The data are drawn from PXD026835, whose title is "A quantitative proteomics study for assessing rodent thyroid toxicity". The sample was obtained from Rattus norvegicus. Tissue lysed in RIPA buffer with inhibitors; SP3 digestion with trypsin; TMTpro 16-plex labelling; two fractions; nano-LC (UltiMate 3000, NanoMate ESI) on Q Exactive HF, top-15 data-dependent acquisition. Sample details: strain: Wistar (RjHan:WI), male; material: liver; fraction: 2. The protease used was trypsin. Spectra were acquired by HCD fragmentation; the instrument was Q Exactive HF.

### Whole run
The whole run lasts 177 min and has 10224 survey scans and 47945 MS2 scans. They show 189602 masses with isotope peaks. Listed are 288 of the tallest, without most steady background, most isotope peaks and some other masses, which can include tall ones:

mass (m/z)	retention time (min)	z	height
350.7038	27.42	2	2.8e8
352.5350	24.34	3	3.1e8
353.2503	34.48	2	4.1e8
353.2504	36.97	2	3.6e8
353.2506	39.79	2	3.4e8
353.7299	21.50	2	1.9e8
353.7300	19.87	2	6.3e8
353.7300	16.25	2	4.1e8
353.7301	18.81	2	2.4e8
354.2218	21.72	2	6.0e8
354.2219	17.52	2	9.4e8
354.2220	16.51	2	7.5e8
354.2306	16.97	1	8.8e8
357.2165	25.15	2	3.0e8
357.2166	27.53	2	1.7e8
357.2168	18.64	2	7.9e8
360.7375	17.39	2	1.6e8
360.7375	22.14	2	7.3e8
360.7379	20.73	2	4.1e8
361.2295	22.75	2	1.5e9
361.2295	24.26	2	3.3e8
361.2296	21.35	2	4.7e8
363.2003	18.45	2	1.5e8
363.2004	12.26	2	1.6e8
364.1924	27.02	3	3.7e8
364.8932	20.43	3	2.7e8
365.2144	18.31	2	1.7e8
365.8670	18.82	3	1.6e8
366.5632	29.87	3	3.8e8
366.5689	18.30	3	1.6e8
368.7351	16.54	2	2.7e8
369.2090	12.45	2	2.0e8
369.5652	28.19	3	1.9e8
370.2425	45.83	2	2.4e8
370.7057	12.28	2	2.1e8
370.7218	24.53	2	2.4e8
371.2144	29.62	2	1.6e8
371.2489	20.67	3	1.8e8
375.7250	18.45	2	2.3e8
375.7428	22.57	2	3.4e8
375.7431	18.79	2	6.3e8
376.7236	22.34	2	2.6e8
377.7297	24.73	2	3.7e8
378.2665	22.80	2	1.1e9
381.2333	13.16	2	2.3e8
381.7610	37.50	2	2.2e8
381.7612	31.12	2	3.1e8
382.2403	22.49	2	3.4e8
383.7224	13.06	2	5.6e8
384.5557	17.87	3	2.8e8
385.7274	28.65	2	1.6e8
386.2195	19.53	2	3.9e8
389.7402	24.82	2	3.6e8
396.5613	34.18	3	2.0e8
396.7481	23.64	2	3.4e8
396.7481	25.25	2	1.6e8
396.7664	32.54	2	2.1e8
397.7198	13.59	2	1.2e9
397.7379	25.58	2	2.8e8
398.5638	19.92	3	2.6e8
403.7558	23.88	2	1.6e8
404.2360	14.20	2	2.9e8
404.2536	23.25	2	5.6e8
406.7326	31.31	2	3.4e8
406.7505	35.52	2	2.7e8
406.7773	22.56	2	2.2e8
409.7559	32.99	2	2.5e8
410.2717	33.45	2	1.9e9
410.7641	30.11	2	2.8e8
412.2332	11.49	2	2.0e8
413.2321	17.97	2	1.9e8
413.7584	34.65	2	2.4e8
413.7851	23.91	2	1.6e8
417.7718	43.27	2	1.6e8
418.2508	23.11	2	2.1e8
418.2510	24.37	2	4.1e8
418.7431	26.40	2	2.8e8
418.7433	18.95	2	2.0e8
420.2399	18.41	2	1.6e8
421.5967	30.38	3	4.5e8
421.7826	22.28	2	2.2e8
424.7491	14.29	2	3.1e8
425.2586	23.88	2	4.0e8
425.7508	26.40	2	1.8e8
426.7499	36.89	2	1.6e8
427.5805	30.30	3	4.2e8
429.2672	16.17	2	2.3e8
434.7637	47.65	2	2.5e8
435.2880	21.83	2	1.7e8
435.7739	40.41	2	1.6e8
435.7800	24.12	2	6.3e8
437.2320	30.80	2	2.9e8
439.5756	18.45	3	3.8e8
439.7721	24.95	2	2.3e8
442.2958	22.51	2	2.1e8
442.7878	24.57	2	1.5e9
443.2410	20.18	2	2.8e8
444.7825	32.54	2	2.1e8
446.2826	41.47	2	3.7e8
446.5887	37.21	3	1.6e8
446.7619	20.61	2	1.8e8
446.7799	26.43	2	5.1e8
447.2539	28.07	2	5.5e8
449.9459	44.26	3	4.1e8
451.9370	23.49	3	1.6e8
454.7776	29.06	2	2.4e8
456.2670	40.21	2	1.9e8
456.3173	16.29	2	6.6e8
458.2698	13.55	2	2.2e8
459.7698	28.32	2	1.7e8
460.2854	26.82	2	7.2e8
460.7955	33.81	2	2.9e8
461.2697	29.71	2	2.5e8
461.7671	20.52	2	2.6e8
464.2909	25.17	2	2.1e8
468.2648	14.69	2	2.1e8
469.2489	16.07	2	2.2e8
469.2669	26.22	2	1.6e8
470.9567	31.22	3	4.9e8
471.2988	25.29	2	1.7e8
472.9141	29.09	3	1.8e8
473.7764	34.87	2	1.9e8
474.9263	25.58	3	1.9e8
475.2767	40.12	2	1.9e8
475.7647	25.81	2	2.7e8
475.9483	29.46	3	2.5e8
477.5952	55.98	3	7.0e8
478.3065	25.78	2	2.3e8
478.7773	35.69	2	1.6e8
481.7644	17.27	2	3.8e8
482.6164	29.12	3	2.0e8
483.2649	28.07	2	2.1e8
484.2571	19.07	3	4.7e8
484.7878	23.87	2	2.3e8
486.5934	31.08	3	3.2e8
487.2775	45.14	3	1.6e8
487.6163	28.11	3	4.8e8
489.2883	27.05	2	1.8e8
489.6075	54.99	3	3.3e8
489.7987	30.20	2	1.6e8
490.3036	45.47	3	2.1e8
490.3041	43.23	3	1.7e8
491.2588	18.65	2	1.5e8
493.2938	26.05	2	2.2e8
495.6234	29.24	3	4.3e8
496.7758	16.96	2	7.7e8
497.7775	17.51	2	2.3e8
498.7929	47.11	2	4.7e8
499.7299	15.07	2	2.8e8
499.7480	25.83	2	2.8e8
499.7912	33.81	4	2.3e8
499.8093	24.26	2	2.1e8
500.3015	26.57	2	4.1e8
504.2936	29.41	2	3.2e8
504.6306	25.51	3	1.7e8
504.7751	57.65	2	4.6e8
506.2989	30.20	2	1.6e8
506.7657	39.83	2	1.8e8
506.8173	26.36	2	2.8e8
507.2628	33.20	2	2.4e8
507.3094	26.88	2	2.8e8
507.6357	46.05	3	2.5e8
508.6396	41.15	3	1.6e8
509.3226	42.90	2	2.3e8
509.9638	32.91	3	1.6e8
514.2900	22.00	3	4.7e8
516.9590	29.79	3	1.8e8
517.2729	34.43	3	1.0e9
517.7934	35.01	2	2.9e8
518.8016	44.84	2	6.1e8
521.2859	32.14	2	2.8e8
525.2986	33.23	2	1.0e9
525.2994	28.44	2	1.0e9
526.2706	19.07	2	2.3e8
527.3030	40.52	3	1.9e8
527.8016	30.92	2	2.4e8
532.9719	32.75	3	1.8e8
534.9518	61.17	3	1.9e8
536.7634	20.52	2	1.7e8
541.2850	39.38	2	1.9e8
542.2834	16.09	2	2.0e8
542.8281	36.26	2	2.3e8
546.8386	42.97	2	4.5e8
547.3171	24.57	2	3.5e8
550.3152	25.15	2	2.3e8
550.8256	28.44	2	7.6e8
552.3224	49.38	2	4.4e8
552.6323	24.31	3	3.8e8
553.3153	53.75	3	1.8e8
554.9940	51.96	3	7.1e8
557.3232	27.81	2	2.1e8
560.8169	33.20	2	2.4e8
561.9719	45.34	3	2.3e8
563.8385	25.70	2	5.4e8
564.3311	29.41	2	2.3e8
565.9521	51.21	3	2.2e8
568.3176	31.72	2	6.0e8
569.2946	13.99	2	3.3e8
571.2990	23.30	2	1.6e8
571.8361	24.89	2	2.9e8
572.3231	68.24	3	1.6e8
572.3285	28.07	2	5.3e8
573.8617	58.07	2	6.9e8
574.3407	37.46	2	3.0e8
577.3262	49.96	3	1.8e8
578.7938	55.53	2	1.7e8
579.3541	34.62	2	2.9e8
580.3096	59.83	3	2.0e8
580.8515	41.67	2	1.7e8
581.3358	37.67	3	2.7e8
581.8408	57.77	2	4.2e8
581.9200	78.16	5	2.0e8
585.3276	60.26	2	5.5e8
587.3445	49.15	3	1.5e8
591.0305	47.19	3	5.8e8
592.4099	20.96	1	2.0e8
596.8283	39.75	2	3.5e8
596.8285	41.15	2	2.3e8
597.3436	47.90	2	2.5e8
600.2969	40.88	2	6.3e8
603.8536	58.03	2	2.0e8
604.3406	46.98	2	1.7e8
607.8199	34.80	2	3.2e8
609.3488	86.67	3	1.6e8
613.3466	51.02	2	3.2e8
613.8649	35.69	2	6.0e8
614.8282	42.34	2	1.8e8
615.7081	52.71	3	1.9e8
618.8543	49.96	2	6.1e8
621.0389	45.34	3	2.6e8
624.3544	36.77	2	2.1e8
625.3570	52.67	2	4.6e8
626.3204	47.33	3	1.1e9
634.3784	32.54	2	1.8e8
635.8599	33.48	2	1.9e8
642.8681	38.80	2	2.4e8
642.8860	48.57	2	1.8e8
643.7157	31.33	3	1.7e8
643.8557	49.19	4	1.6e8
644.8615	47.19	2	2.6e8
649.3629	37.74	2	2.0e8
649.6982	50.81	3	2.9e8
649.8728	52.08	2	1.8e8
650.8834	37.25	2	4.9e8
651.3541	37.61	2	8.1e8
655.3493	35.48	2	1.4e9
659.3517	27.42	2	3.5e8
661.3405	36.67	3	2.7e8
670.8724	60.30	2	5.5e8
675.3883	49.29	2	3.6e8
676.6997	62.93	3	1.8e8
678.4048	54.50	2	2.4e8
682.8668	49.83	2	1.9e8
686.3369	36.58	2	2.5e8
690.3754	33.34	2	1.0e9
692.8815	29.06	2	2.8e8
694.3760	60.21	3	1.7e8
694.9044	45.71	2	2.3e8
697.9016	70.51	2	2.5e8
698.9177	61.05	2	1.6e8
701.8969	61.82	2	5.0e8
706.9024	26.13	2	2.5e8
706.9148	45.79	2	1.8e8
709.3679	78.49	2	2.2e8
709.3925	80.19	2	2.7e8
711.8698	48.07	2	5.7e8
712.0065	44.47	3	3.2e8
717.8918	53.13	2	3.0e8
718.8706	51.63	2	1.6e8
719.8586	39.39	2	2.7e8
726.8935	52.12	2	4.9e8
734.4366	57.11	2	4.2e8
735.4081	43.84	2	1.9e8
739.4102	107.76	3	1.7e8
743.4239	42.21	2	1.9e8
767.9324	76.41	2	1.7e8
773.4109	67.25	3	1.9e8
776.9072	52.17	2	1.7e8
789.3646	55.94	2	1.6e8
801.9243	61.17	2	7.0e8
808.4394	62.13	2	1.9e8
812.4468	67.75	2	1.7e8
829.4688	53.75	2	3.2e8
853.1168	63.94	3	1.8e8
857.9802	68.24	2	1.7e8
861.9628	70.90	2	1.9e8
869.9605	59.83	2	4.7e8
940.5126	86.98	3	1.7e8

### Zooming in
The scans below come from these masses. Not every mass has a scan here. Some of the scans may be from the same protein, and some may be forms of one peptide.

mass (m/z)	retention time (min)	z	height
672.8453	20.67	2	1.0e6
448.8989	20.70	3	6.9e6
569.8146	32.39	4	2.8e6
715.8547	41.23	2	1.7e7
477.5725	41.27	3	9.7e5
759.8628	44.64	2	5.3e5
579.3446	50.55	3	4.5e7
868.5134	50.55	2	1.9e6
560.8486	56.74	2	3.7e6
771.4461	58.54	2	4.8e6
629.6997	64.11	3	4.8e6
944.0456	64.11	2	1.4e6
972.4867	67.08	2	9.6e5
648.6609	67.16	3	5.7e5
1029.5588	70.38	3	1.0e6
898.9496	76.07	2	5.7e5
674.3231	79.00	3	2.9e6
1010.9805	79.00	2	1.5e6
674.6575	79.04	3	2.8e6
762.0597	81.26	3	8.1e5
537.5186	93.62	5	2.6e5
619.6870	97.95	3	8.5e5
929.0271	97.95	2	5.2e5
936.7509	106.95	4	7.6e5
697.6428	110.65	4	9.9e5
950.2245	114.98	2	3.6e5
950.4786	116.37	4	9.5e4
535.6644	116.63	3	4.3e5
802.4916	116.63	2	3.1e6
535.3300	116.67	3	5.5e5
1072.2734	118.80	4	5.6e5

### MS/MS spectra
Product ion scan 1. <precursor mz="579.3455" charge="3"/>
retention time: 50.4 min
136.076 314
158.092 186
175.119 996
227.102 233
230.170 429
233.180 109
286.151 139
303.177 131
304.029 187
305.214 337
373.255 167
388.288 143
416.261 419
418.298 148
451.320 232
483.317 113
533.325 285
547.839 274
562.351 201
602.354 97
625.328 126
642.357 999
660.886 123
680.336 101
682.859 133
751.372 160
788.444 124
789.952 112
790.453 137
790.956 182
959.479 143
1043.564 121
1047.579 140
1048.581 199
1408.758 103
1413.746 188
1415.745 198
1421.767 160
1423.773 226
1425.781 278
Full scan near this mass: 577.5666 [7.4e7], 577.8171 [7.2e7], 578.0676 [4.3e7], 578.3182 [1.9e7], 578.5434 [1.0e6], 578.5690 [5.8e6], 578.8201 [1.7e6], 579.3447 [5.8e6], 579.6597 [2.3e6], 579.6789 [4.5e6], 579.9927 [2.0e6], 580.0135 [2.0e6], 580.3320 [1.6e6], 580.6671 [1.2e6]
Marked peaks:
y1-NH3	158.092
y1	175.119
int EP	227.102
y2-NH3	286.151
y2	303.177
cleaved tag	305.214
y3	416.261
b1	418.298
b3++	483.317
b2	533.325
b4++	547.839
int K(+304.21)E	562.351
y7++	602.354
y5-NH3	625.328
y5	642.357
b6++	660.886
int K(+304.21)EPE	788.444
Call: (+304.21)-LDK(+304.21)EPEIQR [very high, 99%]

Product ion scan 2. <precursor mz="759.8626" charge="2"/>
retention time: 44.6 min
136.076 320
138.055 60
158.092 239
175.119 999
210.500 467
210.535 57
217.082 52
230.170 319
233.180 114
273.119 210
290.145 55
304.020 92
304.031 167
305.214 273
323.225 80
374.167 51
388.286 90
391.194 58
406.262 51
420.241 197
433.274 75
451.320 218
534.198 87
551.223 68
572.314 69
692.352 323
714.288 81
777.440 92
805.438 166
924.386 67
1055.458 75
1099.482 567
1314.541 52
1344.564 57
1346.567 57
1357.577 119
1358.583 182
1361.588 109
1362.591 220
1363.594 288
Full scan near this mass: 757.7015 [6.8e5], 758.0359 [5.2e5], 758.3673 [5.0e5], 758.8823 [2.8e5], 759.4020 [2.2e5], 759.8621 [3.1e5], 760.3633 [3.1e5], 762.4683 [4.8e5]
Marked peaks:
imm. Y	136.076
y1-NH3	158.092
y1	175.119
int TD	217.082
y2-NH3	273.119
y2	290.145
cleaved tag	305.214
y3-NH3	374.167
y3	391.194
b1	420.241
y4-NH3	534.198
y4	551.223
b4	692.352
y5	714.288
a5	777.440
b5	805.438
y7-NH3	924.386
y9	1099.482
Call: (+304.21)-DTGNLYC(+57.02)TDR [very high, 99%]

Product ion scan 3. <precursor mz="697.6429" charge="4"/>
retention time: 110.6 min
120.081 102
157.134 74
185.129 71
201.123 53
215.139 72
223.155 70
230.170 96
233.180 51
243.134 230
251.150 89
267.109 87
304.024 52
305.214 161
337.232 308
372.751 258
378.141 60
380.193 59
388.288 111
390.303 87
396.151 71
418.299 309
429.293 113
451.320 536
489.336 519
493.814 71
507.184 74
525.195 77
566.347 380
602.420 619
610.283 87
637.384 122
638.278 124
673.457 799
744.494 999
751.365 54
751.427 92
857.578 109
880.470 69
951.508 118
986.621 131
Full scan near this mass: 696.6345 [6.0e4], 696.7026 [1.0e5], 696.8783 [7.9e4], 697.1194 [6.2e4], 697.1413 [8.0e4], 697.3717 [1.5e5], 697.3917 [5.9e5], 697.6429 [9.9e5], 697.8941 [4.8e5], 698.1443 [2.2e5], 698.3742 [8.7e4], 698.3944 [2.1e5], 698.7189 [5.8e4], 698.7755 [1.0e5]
Marked peaks:
int AI-CO	157.134
int AI	185.129
int LE-CO	215.139
int HL-CO	223.155
int LE	243.134
int HL	251.150
int EH	267.109
cleaved tag	305.214
int EEH-H2O	378.141
int EHL	380.193
a1	390.303
int EEH	396.151
b1	418.299
y1	451.320
b2	489.336
int EEEH	525.195
y2	566.347
b3	602.420
y3	637.384
b4	673.457
b5	744.494
y4	751.427
b6	857.578
y5	880.470
y6	951.508
b7	986.621
Call: (+304.21)-IAIAALEVLEEEHLAENADK(+304.21) at M+1 [very high, 99%]

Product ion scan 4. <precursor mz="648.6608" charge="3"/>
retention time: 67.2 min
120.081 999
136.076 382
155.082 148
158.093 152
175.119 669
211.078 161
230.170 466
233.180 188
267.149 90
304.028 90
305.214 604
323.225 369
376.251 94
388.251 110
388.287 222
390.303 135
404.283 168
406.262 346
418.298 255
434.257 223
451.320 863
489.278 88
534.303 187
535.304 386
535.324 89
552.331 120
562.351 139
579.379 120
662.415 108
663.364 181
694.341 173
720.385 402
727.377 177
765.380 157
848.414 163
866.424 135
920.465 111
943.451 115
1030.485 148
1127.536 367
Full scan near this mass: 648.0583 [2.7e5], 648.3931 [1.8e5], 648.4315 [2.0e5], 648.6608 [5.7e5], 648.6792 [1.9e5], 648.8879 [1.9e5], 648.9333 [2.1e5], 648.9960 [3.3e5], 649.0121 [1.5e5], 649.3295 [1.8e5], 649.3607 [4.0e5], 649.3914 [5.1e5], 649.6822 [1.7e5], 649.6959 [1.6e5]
Marked peaks:
imm. F	120.081
imm. Y	136.076
int GP	155.082
y1-NH3	158.093
y1	175.119
cleaved tag	305.214
b1	406.262
b2	535.304
b3	663.364
b4	720.385
y5	727.377
y7	943.451
y8	1030.485
y9	1127.536
Call: (+304.21)-TEQGPPSSEYIFER [very high, 99%]

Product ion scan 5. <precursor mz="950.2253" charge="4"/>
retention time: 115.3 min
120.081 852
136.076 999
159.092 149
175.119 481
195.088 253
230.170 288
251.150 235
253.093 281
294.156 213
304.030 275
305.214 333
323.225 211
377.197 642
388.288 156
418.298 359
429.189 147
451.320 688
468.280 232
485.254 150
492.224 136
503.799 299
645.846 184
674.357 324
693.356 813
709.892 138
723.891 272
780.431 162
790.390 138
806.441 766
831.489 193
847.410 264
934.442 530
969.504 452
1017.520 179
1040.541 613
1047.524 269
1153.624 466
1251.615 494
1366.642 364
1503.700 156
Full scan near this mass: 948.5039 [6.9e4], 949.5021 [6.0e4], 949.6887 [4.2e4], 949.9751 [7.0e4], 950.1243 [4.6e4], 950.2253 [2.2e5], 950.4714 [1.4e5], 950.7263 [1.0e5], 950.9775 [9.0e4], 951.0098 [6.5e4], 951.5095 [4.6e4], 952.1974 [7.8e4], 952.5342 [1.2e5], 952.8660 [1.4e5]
Marked peaks:
imm. F	120.081
imm. Y	136.076
y1	175.119
int HG	195.088
int LH	251.150
int HD	253.093
int HGV	294.156
cleaved tag	305.214
y3	377.197
b1	418.298
int YALH	485.254
y4	492.224
b8++	645.846
b9++	674.357
b3	693.356
b10++	723.891
b11++	780.431
y7	790.390
b4	806.441
y8	847.410
y9	934.442
b5	969.504
b16++	1017.520
b6	1040.541
y10	1047.524
b7	1153.624
y12	1251.615
y13	1366.642
y14	1503.700
Call: (+304.21)-LC(+57.02)DLYALHGVLTNSGDFLHDGFLSGAQVDMAR at M+1 [very high, 99%]

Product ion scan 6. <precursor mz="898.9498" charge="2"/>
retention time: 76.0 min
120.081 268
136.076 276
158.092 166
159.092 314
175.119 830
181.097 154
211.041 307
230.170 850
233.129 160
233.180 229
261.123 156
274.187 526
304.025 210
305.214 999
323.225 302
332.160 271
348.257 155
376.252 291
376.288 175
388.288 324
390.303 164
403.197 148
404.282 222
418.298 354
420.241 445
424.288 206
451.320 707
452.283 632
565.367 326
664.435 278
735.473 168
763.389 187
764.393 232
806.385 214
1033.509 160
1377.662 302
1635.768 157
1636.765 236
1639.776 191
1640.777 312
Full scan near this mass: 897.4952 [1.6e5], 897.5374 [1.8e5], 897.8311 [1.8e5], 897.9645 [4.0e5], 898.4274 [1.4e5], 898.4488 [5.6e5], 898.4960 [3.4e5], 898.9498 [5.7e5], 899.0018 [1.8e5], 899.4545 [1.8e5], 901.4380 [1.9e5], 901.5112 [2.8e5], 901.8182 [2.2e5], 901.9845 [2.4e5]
Marked peaks:
y1-NH3	158.092
y1	175.119
y2	274.187
cleaved tag	305.214
y6	806.385
b8-NH3	1377.662
Call: (+304.21)-C(+57.02)RC(+57.02)PLEHHEVR [low, 45%] / (+304.21)-DQEELNPYAAWR at M+1 [very low, 15%]
The fragments do not clearly separate these candidates.

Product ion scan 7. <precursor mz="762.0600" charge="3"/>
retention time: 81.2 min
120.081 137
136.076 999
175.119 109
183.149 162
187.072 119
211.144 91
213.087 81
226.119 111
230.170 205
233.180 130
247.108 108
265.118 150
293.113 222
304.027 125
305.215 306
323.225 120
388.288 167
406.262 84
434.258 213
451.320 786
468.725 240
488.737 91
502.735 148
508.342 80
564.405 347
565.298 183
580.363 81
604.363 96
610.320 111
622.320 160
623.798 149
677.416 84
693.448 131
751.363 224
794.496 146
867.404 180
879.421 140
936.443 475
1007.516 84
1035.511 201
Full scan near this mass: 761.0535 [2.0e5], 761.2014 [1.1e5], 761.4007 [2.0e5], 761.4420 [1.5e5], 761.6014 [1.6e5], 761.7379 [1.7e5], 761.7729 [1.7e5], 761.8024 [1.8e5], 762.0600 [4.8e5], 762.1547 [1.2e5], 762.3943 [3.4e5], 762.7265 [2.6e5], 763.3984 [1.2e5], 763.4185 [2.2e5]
Marked peaks:
imm. Y	136.076
int GE	187.072
int YT-H2O	247.108
int YT	265.118
int YE	293.113
cleaved tag	305.215
a1	406.262
b1	434.258
y1	451.320
y2	564.405
b2	565.298
b3	622.320
y3	693.448
b4	751.363
y4	794.496
b5	879.421
b6	936.443
a7	1007.516
b7	1035.511
Call: (+304.21)-EMGEQGVYEYTELK(+304.21) [very high, 99%]

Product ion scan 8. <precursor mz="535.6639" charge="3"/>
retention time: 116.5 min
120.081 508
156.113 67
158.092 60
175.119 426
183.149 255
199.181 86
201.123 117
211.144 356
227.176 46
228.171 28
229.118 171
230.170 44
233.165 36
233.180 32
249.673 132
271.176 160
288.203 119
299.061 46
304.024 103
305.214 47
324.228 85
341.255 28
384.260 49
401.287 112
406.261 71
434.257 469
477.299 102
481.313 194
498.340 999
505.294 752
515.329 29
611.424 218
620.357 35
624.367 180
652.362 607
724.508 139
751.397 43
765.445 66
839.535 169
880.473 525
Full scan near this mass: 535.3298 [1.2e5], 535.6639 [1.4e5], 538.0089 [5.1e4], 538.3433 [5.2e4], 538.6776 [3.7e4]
Marked peaks:
imm. F	120.081
y1-NH3	158.092
y1	175.119
int LP-CO	183.149
int LL-CO	199.181
int LD-CO	201.123
int LP	211.144
int LL	227.176
int LD	229.118
y4++	249.673
y2-NH3	271.176
y2	288.203
cleaved tag	305.214
int LLP	324.228
y3-NH3	384.260
y3	401.287
a1	406.261
b1	434.257
a2	477.299
y4-NH3	481.313
y4	498.340
b2	505.294
y5	611.424
a3	624.367
b3	652.362
y6	724.508
b4	765.445
y7	839.535
b5	880.473
Call: (+304.21)-EAFLDLLPLIR at M+1 [very high, 99%]

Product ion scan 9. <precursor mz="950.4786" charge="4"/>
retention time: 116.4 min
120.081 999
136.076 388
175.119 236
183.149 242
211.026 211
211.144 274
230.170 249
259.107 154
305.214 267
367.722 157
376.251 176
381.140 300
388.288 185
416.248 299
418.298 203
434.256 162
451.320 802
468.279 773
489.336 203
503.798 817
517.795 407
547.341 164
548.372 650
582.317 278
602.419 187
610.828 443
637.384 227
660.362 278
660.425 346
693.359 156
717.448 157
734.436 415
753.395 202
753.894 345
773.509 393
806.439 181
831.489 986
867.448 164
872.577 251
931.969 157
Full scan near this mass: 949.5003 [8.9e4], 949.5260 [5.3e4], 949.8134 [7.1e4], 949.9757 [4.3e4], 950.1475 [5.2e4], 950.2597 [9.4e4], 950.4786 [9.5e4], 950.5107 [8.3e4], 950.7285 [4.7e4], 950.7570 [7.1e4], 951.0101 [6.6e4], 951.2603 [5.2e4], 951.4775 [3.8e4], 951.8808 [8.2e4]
Marked peaks: none made
Call: no confident match

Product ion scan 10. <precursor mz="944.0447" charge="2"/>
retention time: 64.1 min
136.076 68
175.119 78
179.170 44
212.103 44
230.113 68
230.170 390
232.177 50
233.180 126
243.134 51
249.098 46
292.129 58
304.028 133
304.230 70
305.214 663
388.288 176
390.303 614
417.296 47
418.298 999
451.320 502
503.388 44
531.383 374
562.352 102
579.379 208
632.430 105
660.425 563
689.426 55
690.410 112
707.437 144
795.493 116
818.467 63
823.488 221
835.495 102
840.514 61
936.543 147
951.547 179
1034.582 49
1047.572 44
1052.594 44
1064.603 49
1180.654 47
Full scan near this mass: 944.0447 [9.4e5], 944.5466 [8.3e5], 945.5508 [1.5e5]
Marked peaks:
imm. Y	136.076
int QT-H2O	212.103
int QT	230.113
int LE	243.134
int YQ	292.129
cleaved tag	305.214
a1	390.303
b1	418.298
y1	451.320
a2	503.388
b2	531.383
y2-NH3	562.352
y2	579.379
a3	632.430
b3	660.425
y3-H2O	689.426
y3-NH3	690.410
y3	707.437
a4	795.493
y4-NH3	818.467
b4	823.488
y4	835.495
y5	936.543
b5	951.547
b6-H2O	1034.582
y6-NH3	1047.572
b6	1052.594
y6	1064.603
b7	1180.654
Call: (+304.21)-ILEYQTQQQK(+304.21) [very high, 99%]

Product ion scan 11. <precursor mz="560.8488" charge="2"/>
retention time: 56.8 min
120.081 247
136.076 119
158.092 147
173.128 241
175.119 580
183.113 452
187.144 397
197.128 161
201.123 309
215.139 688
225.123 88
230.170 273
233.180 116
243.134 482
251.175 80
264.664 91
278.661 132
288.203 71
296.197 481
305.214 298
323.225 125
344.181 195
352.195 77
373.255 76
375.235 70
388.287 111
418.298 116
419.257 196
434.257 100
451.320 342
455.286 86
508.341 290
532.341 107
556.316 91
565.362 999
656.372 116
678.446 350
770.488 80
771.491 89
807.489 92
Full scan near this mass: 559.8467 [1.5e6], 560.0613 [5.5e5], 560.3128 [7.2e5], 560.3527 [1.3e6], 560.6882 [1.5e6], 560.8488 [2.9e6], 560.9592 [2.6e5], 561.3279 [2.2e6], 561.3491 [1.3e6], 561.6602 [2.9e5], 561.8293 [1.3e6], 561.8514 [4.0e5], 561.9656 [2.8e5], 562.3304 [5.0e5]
Marked peaks: none made
Call: no peptide assigned

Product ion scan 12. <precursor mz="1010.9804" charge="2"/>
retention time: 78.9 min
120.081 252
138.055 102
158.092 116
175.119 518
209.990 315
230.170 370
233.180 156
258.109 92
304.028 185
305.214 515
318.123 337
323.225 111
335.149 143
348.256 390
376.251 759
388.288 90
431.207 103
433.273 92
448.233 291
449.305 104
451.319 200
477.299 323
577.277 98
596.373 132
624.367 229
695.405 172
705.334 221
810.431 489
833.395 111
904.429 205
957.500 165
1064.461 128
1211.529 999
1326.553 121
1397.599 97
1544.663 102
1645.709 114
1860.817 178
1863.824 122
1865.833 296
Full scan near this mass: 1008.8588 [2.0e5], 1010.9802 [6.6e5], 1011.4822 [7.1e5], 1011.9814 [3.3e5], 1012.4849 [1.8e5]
Marked peaks:
imm. F	120.081
y1-NH3	158.092
y1	175.119
int GAE	258.109
cleaved tag	305.214
y2-NH3	318.123
y2	335.149
a1	348.256
b1	376.251
y3-NH3	431.207
y3	448.233
a2	449.305
b2	477.299
y4	577.277
a3	596.373
b3	624.367
b4	695.405
y6	705.334
b5	810.431
y7	833.395
y8	904.429
b6	957.500
y9	1064.461
y10	1211.529
y11	1326.553
y12	1397.599
y13	1544.663
y14	1645.709
Call: (+304.21)-ATFADFC(+57.02)AQGAEIC(+57.02)R [very high, 99%]

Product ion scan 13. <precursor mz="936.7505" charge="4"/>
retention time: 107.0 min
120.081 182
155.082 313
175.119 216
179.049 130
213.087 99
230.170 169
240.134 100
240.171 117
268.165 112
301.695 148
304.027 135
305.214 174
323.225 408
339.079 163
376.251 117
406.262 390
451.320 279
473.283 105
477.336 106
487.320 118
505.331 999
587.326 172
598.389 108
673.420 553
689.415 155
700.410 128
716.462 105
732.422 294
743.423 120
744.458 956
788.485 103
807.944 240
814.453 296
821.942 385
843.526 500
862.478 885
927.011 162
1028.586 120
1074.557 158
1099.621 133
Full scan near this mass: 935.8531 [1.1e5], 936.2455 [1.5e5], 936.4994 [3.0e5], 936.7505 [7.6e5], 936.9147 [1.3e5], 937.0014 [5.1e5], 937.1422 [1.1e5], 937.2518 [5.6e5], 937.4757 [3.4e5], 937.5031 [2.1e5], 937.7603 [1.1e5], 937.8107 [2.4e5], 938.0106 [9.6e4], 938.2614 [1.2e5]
Marked peaks:
imm. F	120.081
y1	175.119
cleaved tag	305.214
b1	376.251
b4	732.422
y16++	821.942
y8	862.478
y10	1074.557
Call: (+304.21)-ALQDPNVAAFM(+15.99)VEPIQGEAGVIVPDPGYLTGVR [low, 60%]

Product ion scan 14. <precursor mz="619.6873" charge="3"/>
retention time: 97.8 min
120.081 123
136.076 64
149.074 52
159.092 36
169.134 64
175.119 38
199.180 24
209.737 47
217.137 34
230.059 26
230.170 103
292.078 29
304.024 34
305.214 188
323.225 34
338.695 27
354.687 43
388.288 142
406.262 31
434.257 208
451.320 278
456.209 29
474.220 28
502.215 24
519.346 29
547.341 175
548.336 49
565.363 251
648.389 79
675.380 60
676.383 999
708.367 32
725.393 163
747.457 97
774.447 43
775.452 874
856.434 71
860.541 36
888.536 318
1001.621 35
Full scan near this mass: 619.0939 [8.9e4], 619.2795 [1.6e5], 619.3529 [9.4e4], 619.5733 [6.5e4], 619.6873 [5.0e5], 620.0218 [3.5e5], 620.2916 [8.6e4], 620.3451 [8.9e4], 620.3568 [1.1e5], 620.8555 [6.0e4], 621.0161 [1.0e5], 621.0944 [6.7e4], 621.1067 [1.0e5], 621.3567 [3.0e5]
Marked peaks:
int MC(+57.02)	292.078
cleaved tag	305.214
y3-NH3++	354.687
a1	406.262
b1	434.257
y1	451.320
a2	519.346
b2	547.341
y2-NH3	548.336
y2	565.363
a3	648.389
b3	676.383
y3-NH3	708.367
y3	725.393
a4	747.457
b4	775.452
y4	856.434
a5	860.541
b5	888.536
b6	1001.621
Call: (+304.21)-ELEVLLMC(+57.02)NK(+304.21) [very high, 99%]

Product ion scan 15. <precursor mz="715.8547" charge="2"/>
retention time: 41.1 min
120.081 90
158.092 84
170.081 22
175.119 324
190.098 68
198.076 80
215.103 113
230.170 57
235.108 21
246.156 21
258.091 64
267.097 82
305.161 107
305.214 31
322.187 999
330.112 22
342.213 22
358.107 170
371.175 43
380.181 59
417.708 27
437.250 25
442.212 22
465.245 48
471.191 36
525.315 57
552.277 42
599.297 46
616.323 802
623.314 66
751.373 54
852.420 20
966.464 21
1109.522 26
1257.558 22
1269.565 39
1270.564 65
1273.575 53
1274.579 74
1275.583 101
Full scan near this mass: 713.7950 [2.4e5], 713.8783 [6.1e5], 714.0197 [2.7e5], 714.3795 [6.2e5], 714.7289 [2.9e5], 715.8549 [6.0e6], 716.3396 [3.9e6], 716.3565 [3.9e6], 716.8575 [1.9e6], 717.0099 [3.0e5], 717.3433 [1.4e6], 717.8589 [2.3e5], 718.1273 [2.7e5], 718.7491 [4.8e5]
Marked peaks:
imm. F	120.081
y1-NH3	158.092
y1	175.119
y2-NH3	305.161
cleaved tag	305.214
y2	322.187
a1	437.250
b1	465.245
b2	552.277
b3	623.314
b4	751.373
b5	852.420
y9	966.464
b8	1109.522
Call: (+304.21)-C(+57.02)SAQTAADFR [very high, 99%]

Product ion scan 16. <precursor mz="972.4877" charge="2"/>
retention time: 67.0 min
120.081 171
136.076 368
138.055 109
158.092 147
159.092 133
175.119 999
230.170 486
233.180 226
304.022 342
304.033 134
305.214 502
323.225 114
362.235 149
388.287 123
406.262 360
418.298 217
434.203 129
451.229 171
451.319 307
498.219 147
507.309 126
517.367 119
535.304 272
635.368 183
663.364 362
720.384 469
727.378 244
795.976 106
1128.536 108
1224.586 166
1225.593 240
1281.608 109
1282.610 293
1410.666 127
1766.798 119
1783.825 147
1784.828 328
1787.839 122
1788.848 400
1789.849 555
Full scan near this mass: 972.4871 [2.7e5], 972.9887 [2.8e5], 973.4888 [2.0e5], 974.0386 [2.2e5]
Same neutral mass as scan 4, in a different charge state and at about the same time. Recurring here: that scan's b1, b2, b3, b4, y1 and y5.
Marked peaks:
imm. F	120.081
imm. Y	136.076
y1-NH3	158.092
y1	175.119
cleaved tag	305.214
b1	406.262
y3-NH3	434.203
y3	451.229
int PPSSE	498.219
a2	507.309
b2	535.304
a3	635.368
b3	663.364
b4	720.384
y5	727.378
y10	1224.586
y10 iso1	1225.593
y11	1281.608
Call: (+304.21)-TEQGPPSSEYIFER [very high, 99%]

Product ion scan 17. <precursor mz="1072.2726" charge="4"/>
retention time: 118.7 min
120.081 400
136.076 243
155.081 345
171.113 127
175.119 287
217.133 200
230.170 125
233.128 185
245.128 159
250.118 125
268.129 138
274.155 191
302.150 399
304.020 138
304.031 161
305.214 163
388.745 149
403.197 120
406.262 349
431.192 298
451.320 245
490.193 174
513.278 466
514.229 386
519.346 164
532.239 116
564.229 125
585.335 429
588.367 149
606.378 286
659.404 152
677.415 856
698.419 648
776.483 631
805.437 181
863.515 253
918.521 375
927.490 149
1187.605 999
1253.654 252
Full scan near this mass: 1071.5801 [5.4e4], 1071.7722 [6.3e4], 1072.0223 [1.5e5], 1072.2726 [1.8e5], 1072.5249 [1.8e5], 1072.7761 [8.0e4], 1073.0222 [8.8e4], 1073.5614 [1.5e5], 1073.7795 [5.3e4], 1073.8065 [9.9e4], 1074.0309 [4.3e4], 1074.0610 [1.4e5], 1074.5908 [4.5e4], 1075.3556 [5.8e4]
Marked peaks:
imm. F	120.081
imm. Y	136.076
int GP	155.081
int AV	171.113
y1	175.119
int PF-CO	217.133
int PF	245.128
int FGP	302.150
cleaved tag	305.214
b1	406.262
int PGFE	431.192
int PYND	490.193
b2	519.346
int PGFET	532.239
int PTSYD	564.229
y5	585.335
b3-H2O	588.367
b3	606.378
b4-H2O	659.404
b4	677.415
y6	698.419
b5	776.483
b6	863.515
y8	927.490
y10	1187.605
b10	1253.654
Call: (+304.21)-TLSAVSSSTDPTSYDGFGPFMPGFETIPYNDLPALER at M+2 [high, 90%]

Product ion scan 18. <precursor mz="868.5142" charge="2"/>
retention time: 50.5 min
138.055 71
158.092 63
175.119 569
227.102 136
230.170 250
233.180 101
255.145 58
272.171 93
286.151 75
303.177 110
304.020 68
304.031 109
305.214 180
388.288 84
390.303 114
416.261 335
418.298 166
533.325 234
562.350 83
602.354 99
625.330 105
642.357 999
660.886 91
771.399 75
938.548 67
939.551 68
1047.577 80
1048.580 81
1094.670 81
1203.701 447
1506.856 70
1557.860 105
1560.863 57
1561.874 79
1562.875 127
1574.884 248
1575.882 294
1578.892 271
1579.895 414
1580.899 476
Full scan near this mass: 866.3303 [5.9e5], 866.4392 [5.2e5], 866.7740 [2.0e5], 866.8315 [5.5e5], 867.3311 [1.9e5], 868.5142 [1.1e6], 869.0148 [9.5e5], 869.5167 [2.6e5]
The same neutral mass as scan 1, in a different charge state and at about the same time. Shared peaks include that scan's b1, b2, b6++, y1, y2, y3, y5 and y7++.
Marked peaks:
y1-NH3	158.092
y1	175.119
int EP	227.102
y2-NH3	286.151
y2	303.177
cleaved tag	305.214
a1	390.303
y3	416.261
b1	418.298
b2	533.325
int K(+304.21)E	562.350
y7++	602.354
y5-NH3	625.330
y5	642.357
b6++	660.886
y6	771.399
b4	1094.670
y7	1203.701
Call: (+304.21)-LDK(+304.21)EPEIQR [very high, 99%]

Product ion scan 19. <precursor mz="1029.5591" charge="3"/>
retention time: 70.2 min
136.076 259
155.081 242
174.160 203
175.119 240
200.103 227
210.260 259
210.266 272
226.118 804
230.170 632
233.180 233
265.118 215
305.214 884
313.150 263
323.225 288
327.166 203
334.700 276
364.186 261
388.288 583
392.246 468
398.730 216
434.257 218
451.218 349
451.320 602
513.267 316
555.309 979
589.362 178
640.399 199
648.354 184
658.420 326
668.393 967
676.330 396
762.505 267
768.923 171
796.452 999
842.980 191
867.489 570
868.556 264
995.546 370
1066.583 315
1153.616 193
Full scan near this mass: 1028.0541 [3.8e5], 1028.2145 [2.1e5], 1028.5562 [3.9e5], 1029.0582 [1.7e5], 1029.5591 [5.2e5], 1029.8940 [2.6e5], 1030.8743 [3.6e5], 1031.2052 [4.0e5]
Marked peaks:
imm. Y	136.076
int PGA	226.118
y2-CH4SO	265.118
cleaved tag	305.214
int PQS	313.150
int TPQ	327.166
y3-CH4SO	364.186
b1	392.246
y4-CH4SO	451.218
b2	555.309
a3	640.399
int PQK(+304.21)	658.420
b3	668.393
y6-CH4SO	676.330
b4	796.452
b5	867.489
int PQK(+304.21)PL	868.556
b6	995.546
b7	1066.583
b8	1153.616
Call: (+304.21)-SYLQAQASPGATPQK(+304.21)PLPQSVM(+15.99)Y [high, 85%]

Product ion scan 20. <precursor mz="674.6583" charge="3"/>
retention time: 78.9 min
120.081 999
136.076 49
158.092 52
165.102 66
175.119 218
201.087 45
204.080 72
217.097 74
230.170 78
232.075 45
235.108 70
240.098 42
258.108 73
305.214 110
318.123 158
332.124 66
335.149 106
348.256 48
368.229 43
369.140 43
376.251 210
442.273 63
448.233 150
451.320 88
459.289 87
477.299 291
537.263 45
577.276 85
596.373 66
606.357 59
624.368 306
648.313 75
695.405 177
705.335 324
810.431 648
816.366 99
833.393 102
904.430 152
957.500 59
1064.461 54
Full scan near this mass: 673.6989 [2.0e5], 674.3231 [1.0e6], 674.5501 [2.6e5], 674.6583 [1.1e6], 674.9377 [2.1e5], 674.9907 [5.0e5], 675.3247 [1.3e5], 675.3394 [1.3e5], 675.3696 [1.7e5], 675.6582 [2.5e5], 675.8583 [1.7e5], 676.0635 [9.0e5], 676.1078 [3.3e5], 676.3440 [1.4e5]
Marked peaks:
imm. F	120.081
y1-NH3	158.092
y1	175.119
int AE	201.087
int C(+57.02)A-CO	204.080
int C(+57.02)A	232.075
int GAE-H2O	240.098
int GAE	258.108
cleaved tag	305.214
y2-NH3	318.123
y2	335.149
a1	348.256
b1	376.251
y3	448.233
b2-H2O	459.289
b2	477.299
y4	577.276
a3	596.373
b3-H2O	606.357
b3	624.368
y5	648.313
b4	695.405
y6	705.335
b5	810.431
y7-NH3	816.366
y7	833.393
y8	904.430
b6	957.500
y9	1064.461
Call: (+304.21)-ATFADFC(+57.02)AQGAEIC(+57.02)R at M+1 [very high, 99%]

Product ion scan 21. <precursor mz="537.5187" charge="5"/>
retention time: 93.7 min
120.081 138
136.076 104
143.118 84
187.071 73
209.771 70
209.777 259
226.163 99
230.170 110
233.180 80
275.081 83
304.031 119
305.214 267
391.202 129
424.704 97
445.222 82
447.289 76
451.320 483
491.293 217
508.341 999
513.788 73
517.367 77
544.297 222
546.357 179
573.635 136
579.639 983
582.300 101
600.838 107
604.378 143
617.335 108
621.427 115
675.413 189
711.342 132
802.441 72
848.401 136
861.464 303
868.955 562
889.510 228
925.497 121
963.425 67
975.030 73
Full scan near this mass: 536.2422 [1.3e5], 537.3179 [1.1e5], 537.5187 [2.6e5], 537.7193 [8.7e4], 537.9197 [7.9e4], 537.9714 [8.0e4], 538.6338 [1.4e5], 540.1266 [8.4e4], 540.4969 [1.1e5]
Marked peaks:
y1++	226.163
cleaved tag	305.214
y1	451.320
b1	491.293
y2	508.341
b6++	513.788
b12+++	579.639
b2	604.378
b13+++	617.335
y3	621.427
b3	675.413
b11-H2O++	802.441
b12++	868.955
b5	889.510
b13++	925.497
b14++	975.030
Call: (+304.21)-WLAVDHENVRPDIVLLGK(+304.21) at M+1 [very high, 99%]

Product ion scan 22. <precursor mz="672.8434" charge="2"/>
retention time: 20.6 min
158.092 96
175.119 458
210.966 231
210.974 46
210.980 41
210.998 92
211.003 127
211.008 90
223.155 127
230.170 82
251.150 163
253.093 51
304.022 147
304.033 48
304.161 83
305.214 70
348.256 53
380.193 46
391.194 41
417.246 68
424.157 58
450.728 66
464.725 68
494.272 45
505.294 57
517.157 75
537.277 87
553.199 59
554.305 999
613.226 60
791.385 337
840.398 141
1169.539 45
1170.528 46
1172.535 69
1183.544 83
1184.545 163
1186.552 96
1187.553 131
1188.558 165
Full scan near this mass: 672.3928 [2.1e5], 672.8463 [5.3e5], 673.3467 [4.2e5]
Marked peaks:
y1-NH3	158.092
y1	175.119
int HI-CO	223.155
int HI	251.150
int DH	253.093
y2	304.161
cleaved tag	305.214
a1	348.256
int HIE	380.193
y3	417.246
int GNDH	424.157
b6++	464.725
b2	505.294
y4-NH3	537.277
y4	554.305
b5	791.385
y7	840.398
Call: (+304.21)-AEGNDHIER [very high, 99%]

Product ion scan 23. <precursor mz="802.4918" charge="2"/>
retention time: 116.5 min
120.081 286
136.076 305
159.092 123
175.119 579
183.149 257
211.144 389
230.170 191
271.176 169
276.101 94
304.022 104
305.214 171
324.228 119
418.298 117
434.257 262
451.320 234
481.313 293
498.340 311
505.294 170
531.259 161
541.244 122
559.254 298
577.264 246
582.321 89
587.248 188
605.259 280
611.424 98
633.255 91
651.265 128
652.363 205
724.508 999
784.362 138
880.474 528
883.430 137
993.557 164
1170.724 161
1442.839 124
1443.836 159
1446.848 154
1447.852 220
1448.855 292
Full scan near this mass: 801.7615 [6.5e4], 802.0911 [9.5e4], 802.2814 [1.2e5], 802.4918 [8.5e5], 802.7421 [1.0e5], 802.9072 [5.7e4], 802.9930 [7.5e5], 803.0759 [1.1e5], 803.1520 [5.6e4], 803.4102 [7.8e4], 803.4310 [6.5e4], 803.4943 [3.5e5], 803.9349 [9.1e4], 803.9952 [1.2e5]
Marked peaks:
imm. F	120.081
y1	175.119
int LP-CO	183.149
int LP	211.144
y2-NH3	271.176
cleaved tag	305.214
int LLP	324.228
b1	434.257
y4-NH3	481.313
y4	498.340
b2	505.294
y5	611.424
b3	652.363
y6	724.508
b5	880.474
b6	993.557
y10	1170.724
Call: (+304.21)-EAFLDLLPLIR [very high, 99%]

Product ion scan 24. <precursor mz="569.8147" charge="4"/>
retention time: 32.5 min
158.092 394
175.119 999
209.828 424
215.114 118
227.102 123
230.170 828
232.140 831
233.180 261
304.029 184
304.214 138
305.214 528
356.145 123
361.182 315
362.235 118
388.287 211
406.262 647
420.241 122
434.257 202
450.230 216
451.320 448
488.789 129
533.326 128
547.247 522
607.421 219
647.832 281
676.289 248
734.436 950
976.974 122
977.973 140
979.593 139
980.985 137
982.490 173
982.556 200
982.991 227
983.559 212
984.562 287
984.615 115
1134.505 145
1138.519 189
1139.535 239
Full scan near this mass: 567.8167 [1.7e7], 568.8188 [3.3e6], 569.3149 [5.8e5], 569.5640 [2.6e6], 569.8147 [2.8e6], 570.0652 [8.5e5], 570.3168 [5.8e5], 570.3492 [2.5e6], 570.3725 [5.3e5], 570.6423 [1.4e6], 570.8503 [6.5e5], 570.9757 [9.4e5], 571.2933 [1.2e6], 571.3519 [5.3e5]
Marked peaks:
y1-NH3	158.092
y1	175.119
y2-NH3	215.114
y2	232.140
cleaved tag	305.214
y3	361.182
a1	406.262
b1	434.257
y5	547.247
y9++	647.832
y6	676.289
Call: (+304.21)-EK(+304.21)N(+0.98)GK(+304.21)EEGEEGR at M+1 [high, 90%]

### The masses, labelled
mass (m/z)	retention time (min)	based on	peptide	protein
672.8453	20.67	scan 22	(+304.21)-AEGNDHIER	Nomo1
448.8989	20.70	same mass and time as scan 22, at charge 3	(+304.21)-AEGNDHIER	Nomo1
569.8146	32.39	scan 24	(+304.21)-EK(+304.21)N(+0.98)GK(+304.21)EEGEEGR at M+1	Nomo1
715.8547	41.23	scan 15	(+304.21)-C(+57.02)SAQTAADFR	Acox2
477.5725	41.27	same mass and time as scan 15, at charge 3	(+304.21)-C(+57.02)SAQTAADFR	Acox2
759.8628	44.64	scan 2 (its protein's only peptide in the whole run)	(+304.21)-DTGNLYC(+57.02)TDR	Dsc2 (rests on one peptide)
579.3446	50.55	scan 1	(+304.21)-LDK(+304.21)EPEIQR	Acox2
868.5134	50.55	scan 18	(+304.21)-LDK(+304.21)EPEIQR	Acox2
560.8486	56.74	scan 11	not assigned	-
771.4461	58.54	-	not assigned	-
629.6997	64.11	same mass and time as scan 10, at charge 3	(+304.21)-ILEYQTQQQK(+304.21)	Acox2
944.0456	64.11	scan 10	(+304.21)-ILEYQTQQQK(+304.21)	Acox2
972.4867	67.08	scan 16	(+304.21)-TEQGPPSSEYIFER	Oat
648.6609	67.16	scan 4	(+304.21)-TEQGPPSSEYIFER	Oat
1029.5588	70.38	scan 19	(+304.21)-SYLQAQASPGATPQK(+304.21)PLPQSVM(+15.99)Y	Acox2
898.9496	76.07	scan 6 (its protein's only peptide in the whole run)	(+304.21)-C(+57.02)RC(+57.02)PLEHHEVR (only a guess)	Slc35e4, if the peptide is right (rests on one peptide)
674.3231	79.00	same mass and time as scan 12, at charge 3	(+304.21)-ATFADFC(+57.02)AQGAEIC(+57.02)R	Acox2
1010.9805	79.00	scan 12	(+304.21)-ATFADFC(+57.02)AQGAEIC(+57.02)R	Acox2
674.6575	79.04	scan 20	(+304.21)-ATFADFC(+57.02)AQGAEIC(+57.02)R at M+1	Acox2
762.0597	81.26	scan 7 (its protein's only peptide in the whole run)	(+304.21)-EMGEQGVYEYTELK(+304.21)	Aldh1a7 (rests on one peptide)
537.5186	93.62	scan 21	(+304.21)-WLAVDHENVRPDIVLLGK(+304.21) at M+1	Oat
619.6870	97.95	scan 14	(+304.21)-ELEVLLMC(+57.02)NK(+304.21)	Rpl32
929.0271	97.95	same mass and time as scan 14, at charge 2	(+304.21)-ELEVLLMC(+57.02)NK(+304.21)	Rpl32
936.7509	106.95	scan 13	(+304.21)-ALQDPNVAAFM(+15.99)VEPIQGEAGVIVPDPGYLTGVR (uncertain)	Oat, if the peptide is right
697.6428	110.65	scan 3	(+304.21)-IAIAALEVLEEEHLAENADK(+304.21) at M+1	Oat
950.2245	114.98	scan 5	(+304.21)-LC(+57.02)DLYALHGVLTNSGDFLHDGFLSGAQVDMAR at M+1	Acox2
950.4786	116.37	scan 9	not assigned	-
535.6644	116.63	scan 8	(+304.21)-EAFLDLLPLIR at M+1	Acox2
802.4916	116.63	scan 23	(+304.21)-EAFLDLLPLIR	Acox2
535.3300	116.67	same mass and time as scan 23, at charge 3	(+304.21)-EAFLDLLPLIR	Acox2
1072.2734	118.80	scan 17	(+304.21)-TLSAVSSSTDPTSYDGFGPFMPGFETIPYNDLPALER at M+2	Oat

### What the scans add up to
- Scans 1, 5, 8, 10, 12, 15, 18, 19, 20 and 23: 7 peptides of Peroxisomal acyl-coenzyme A oxidase 2 (Acox2, P97562). These scans cover residues 337-346, 395-409, 454-476, 485-494, 562-570 and 575-617 of its 681 residues.
- Scans 3, 4, 16, 17 and 21: 4 peptides of Ornithine aminotransferase, mitochondrial (Oat, P04182). These scans cover residues 33-46, 181-217, 275-292 and 332-351 of its 439 residues. Scan 13 may belong here too.
- Scans 22 and 24: 2 peptides of Nodal modulator 1 (Nomo1, D3ZSA9). These scans cover residues 714-725 and 1012-1020 of its 1230 residues.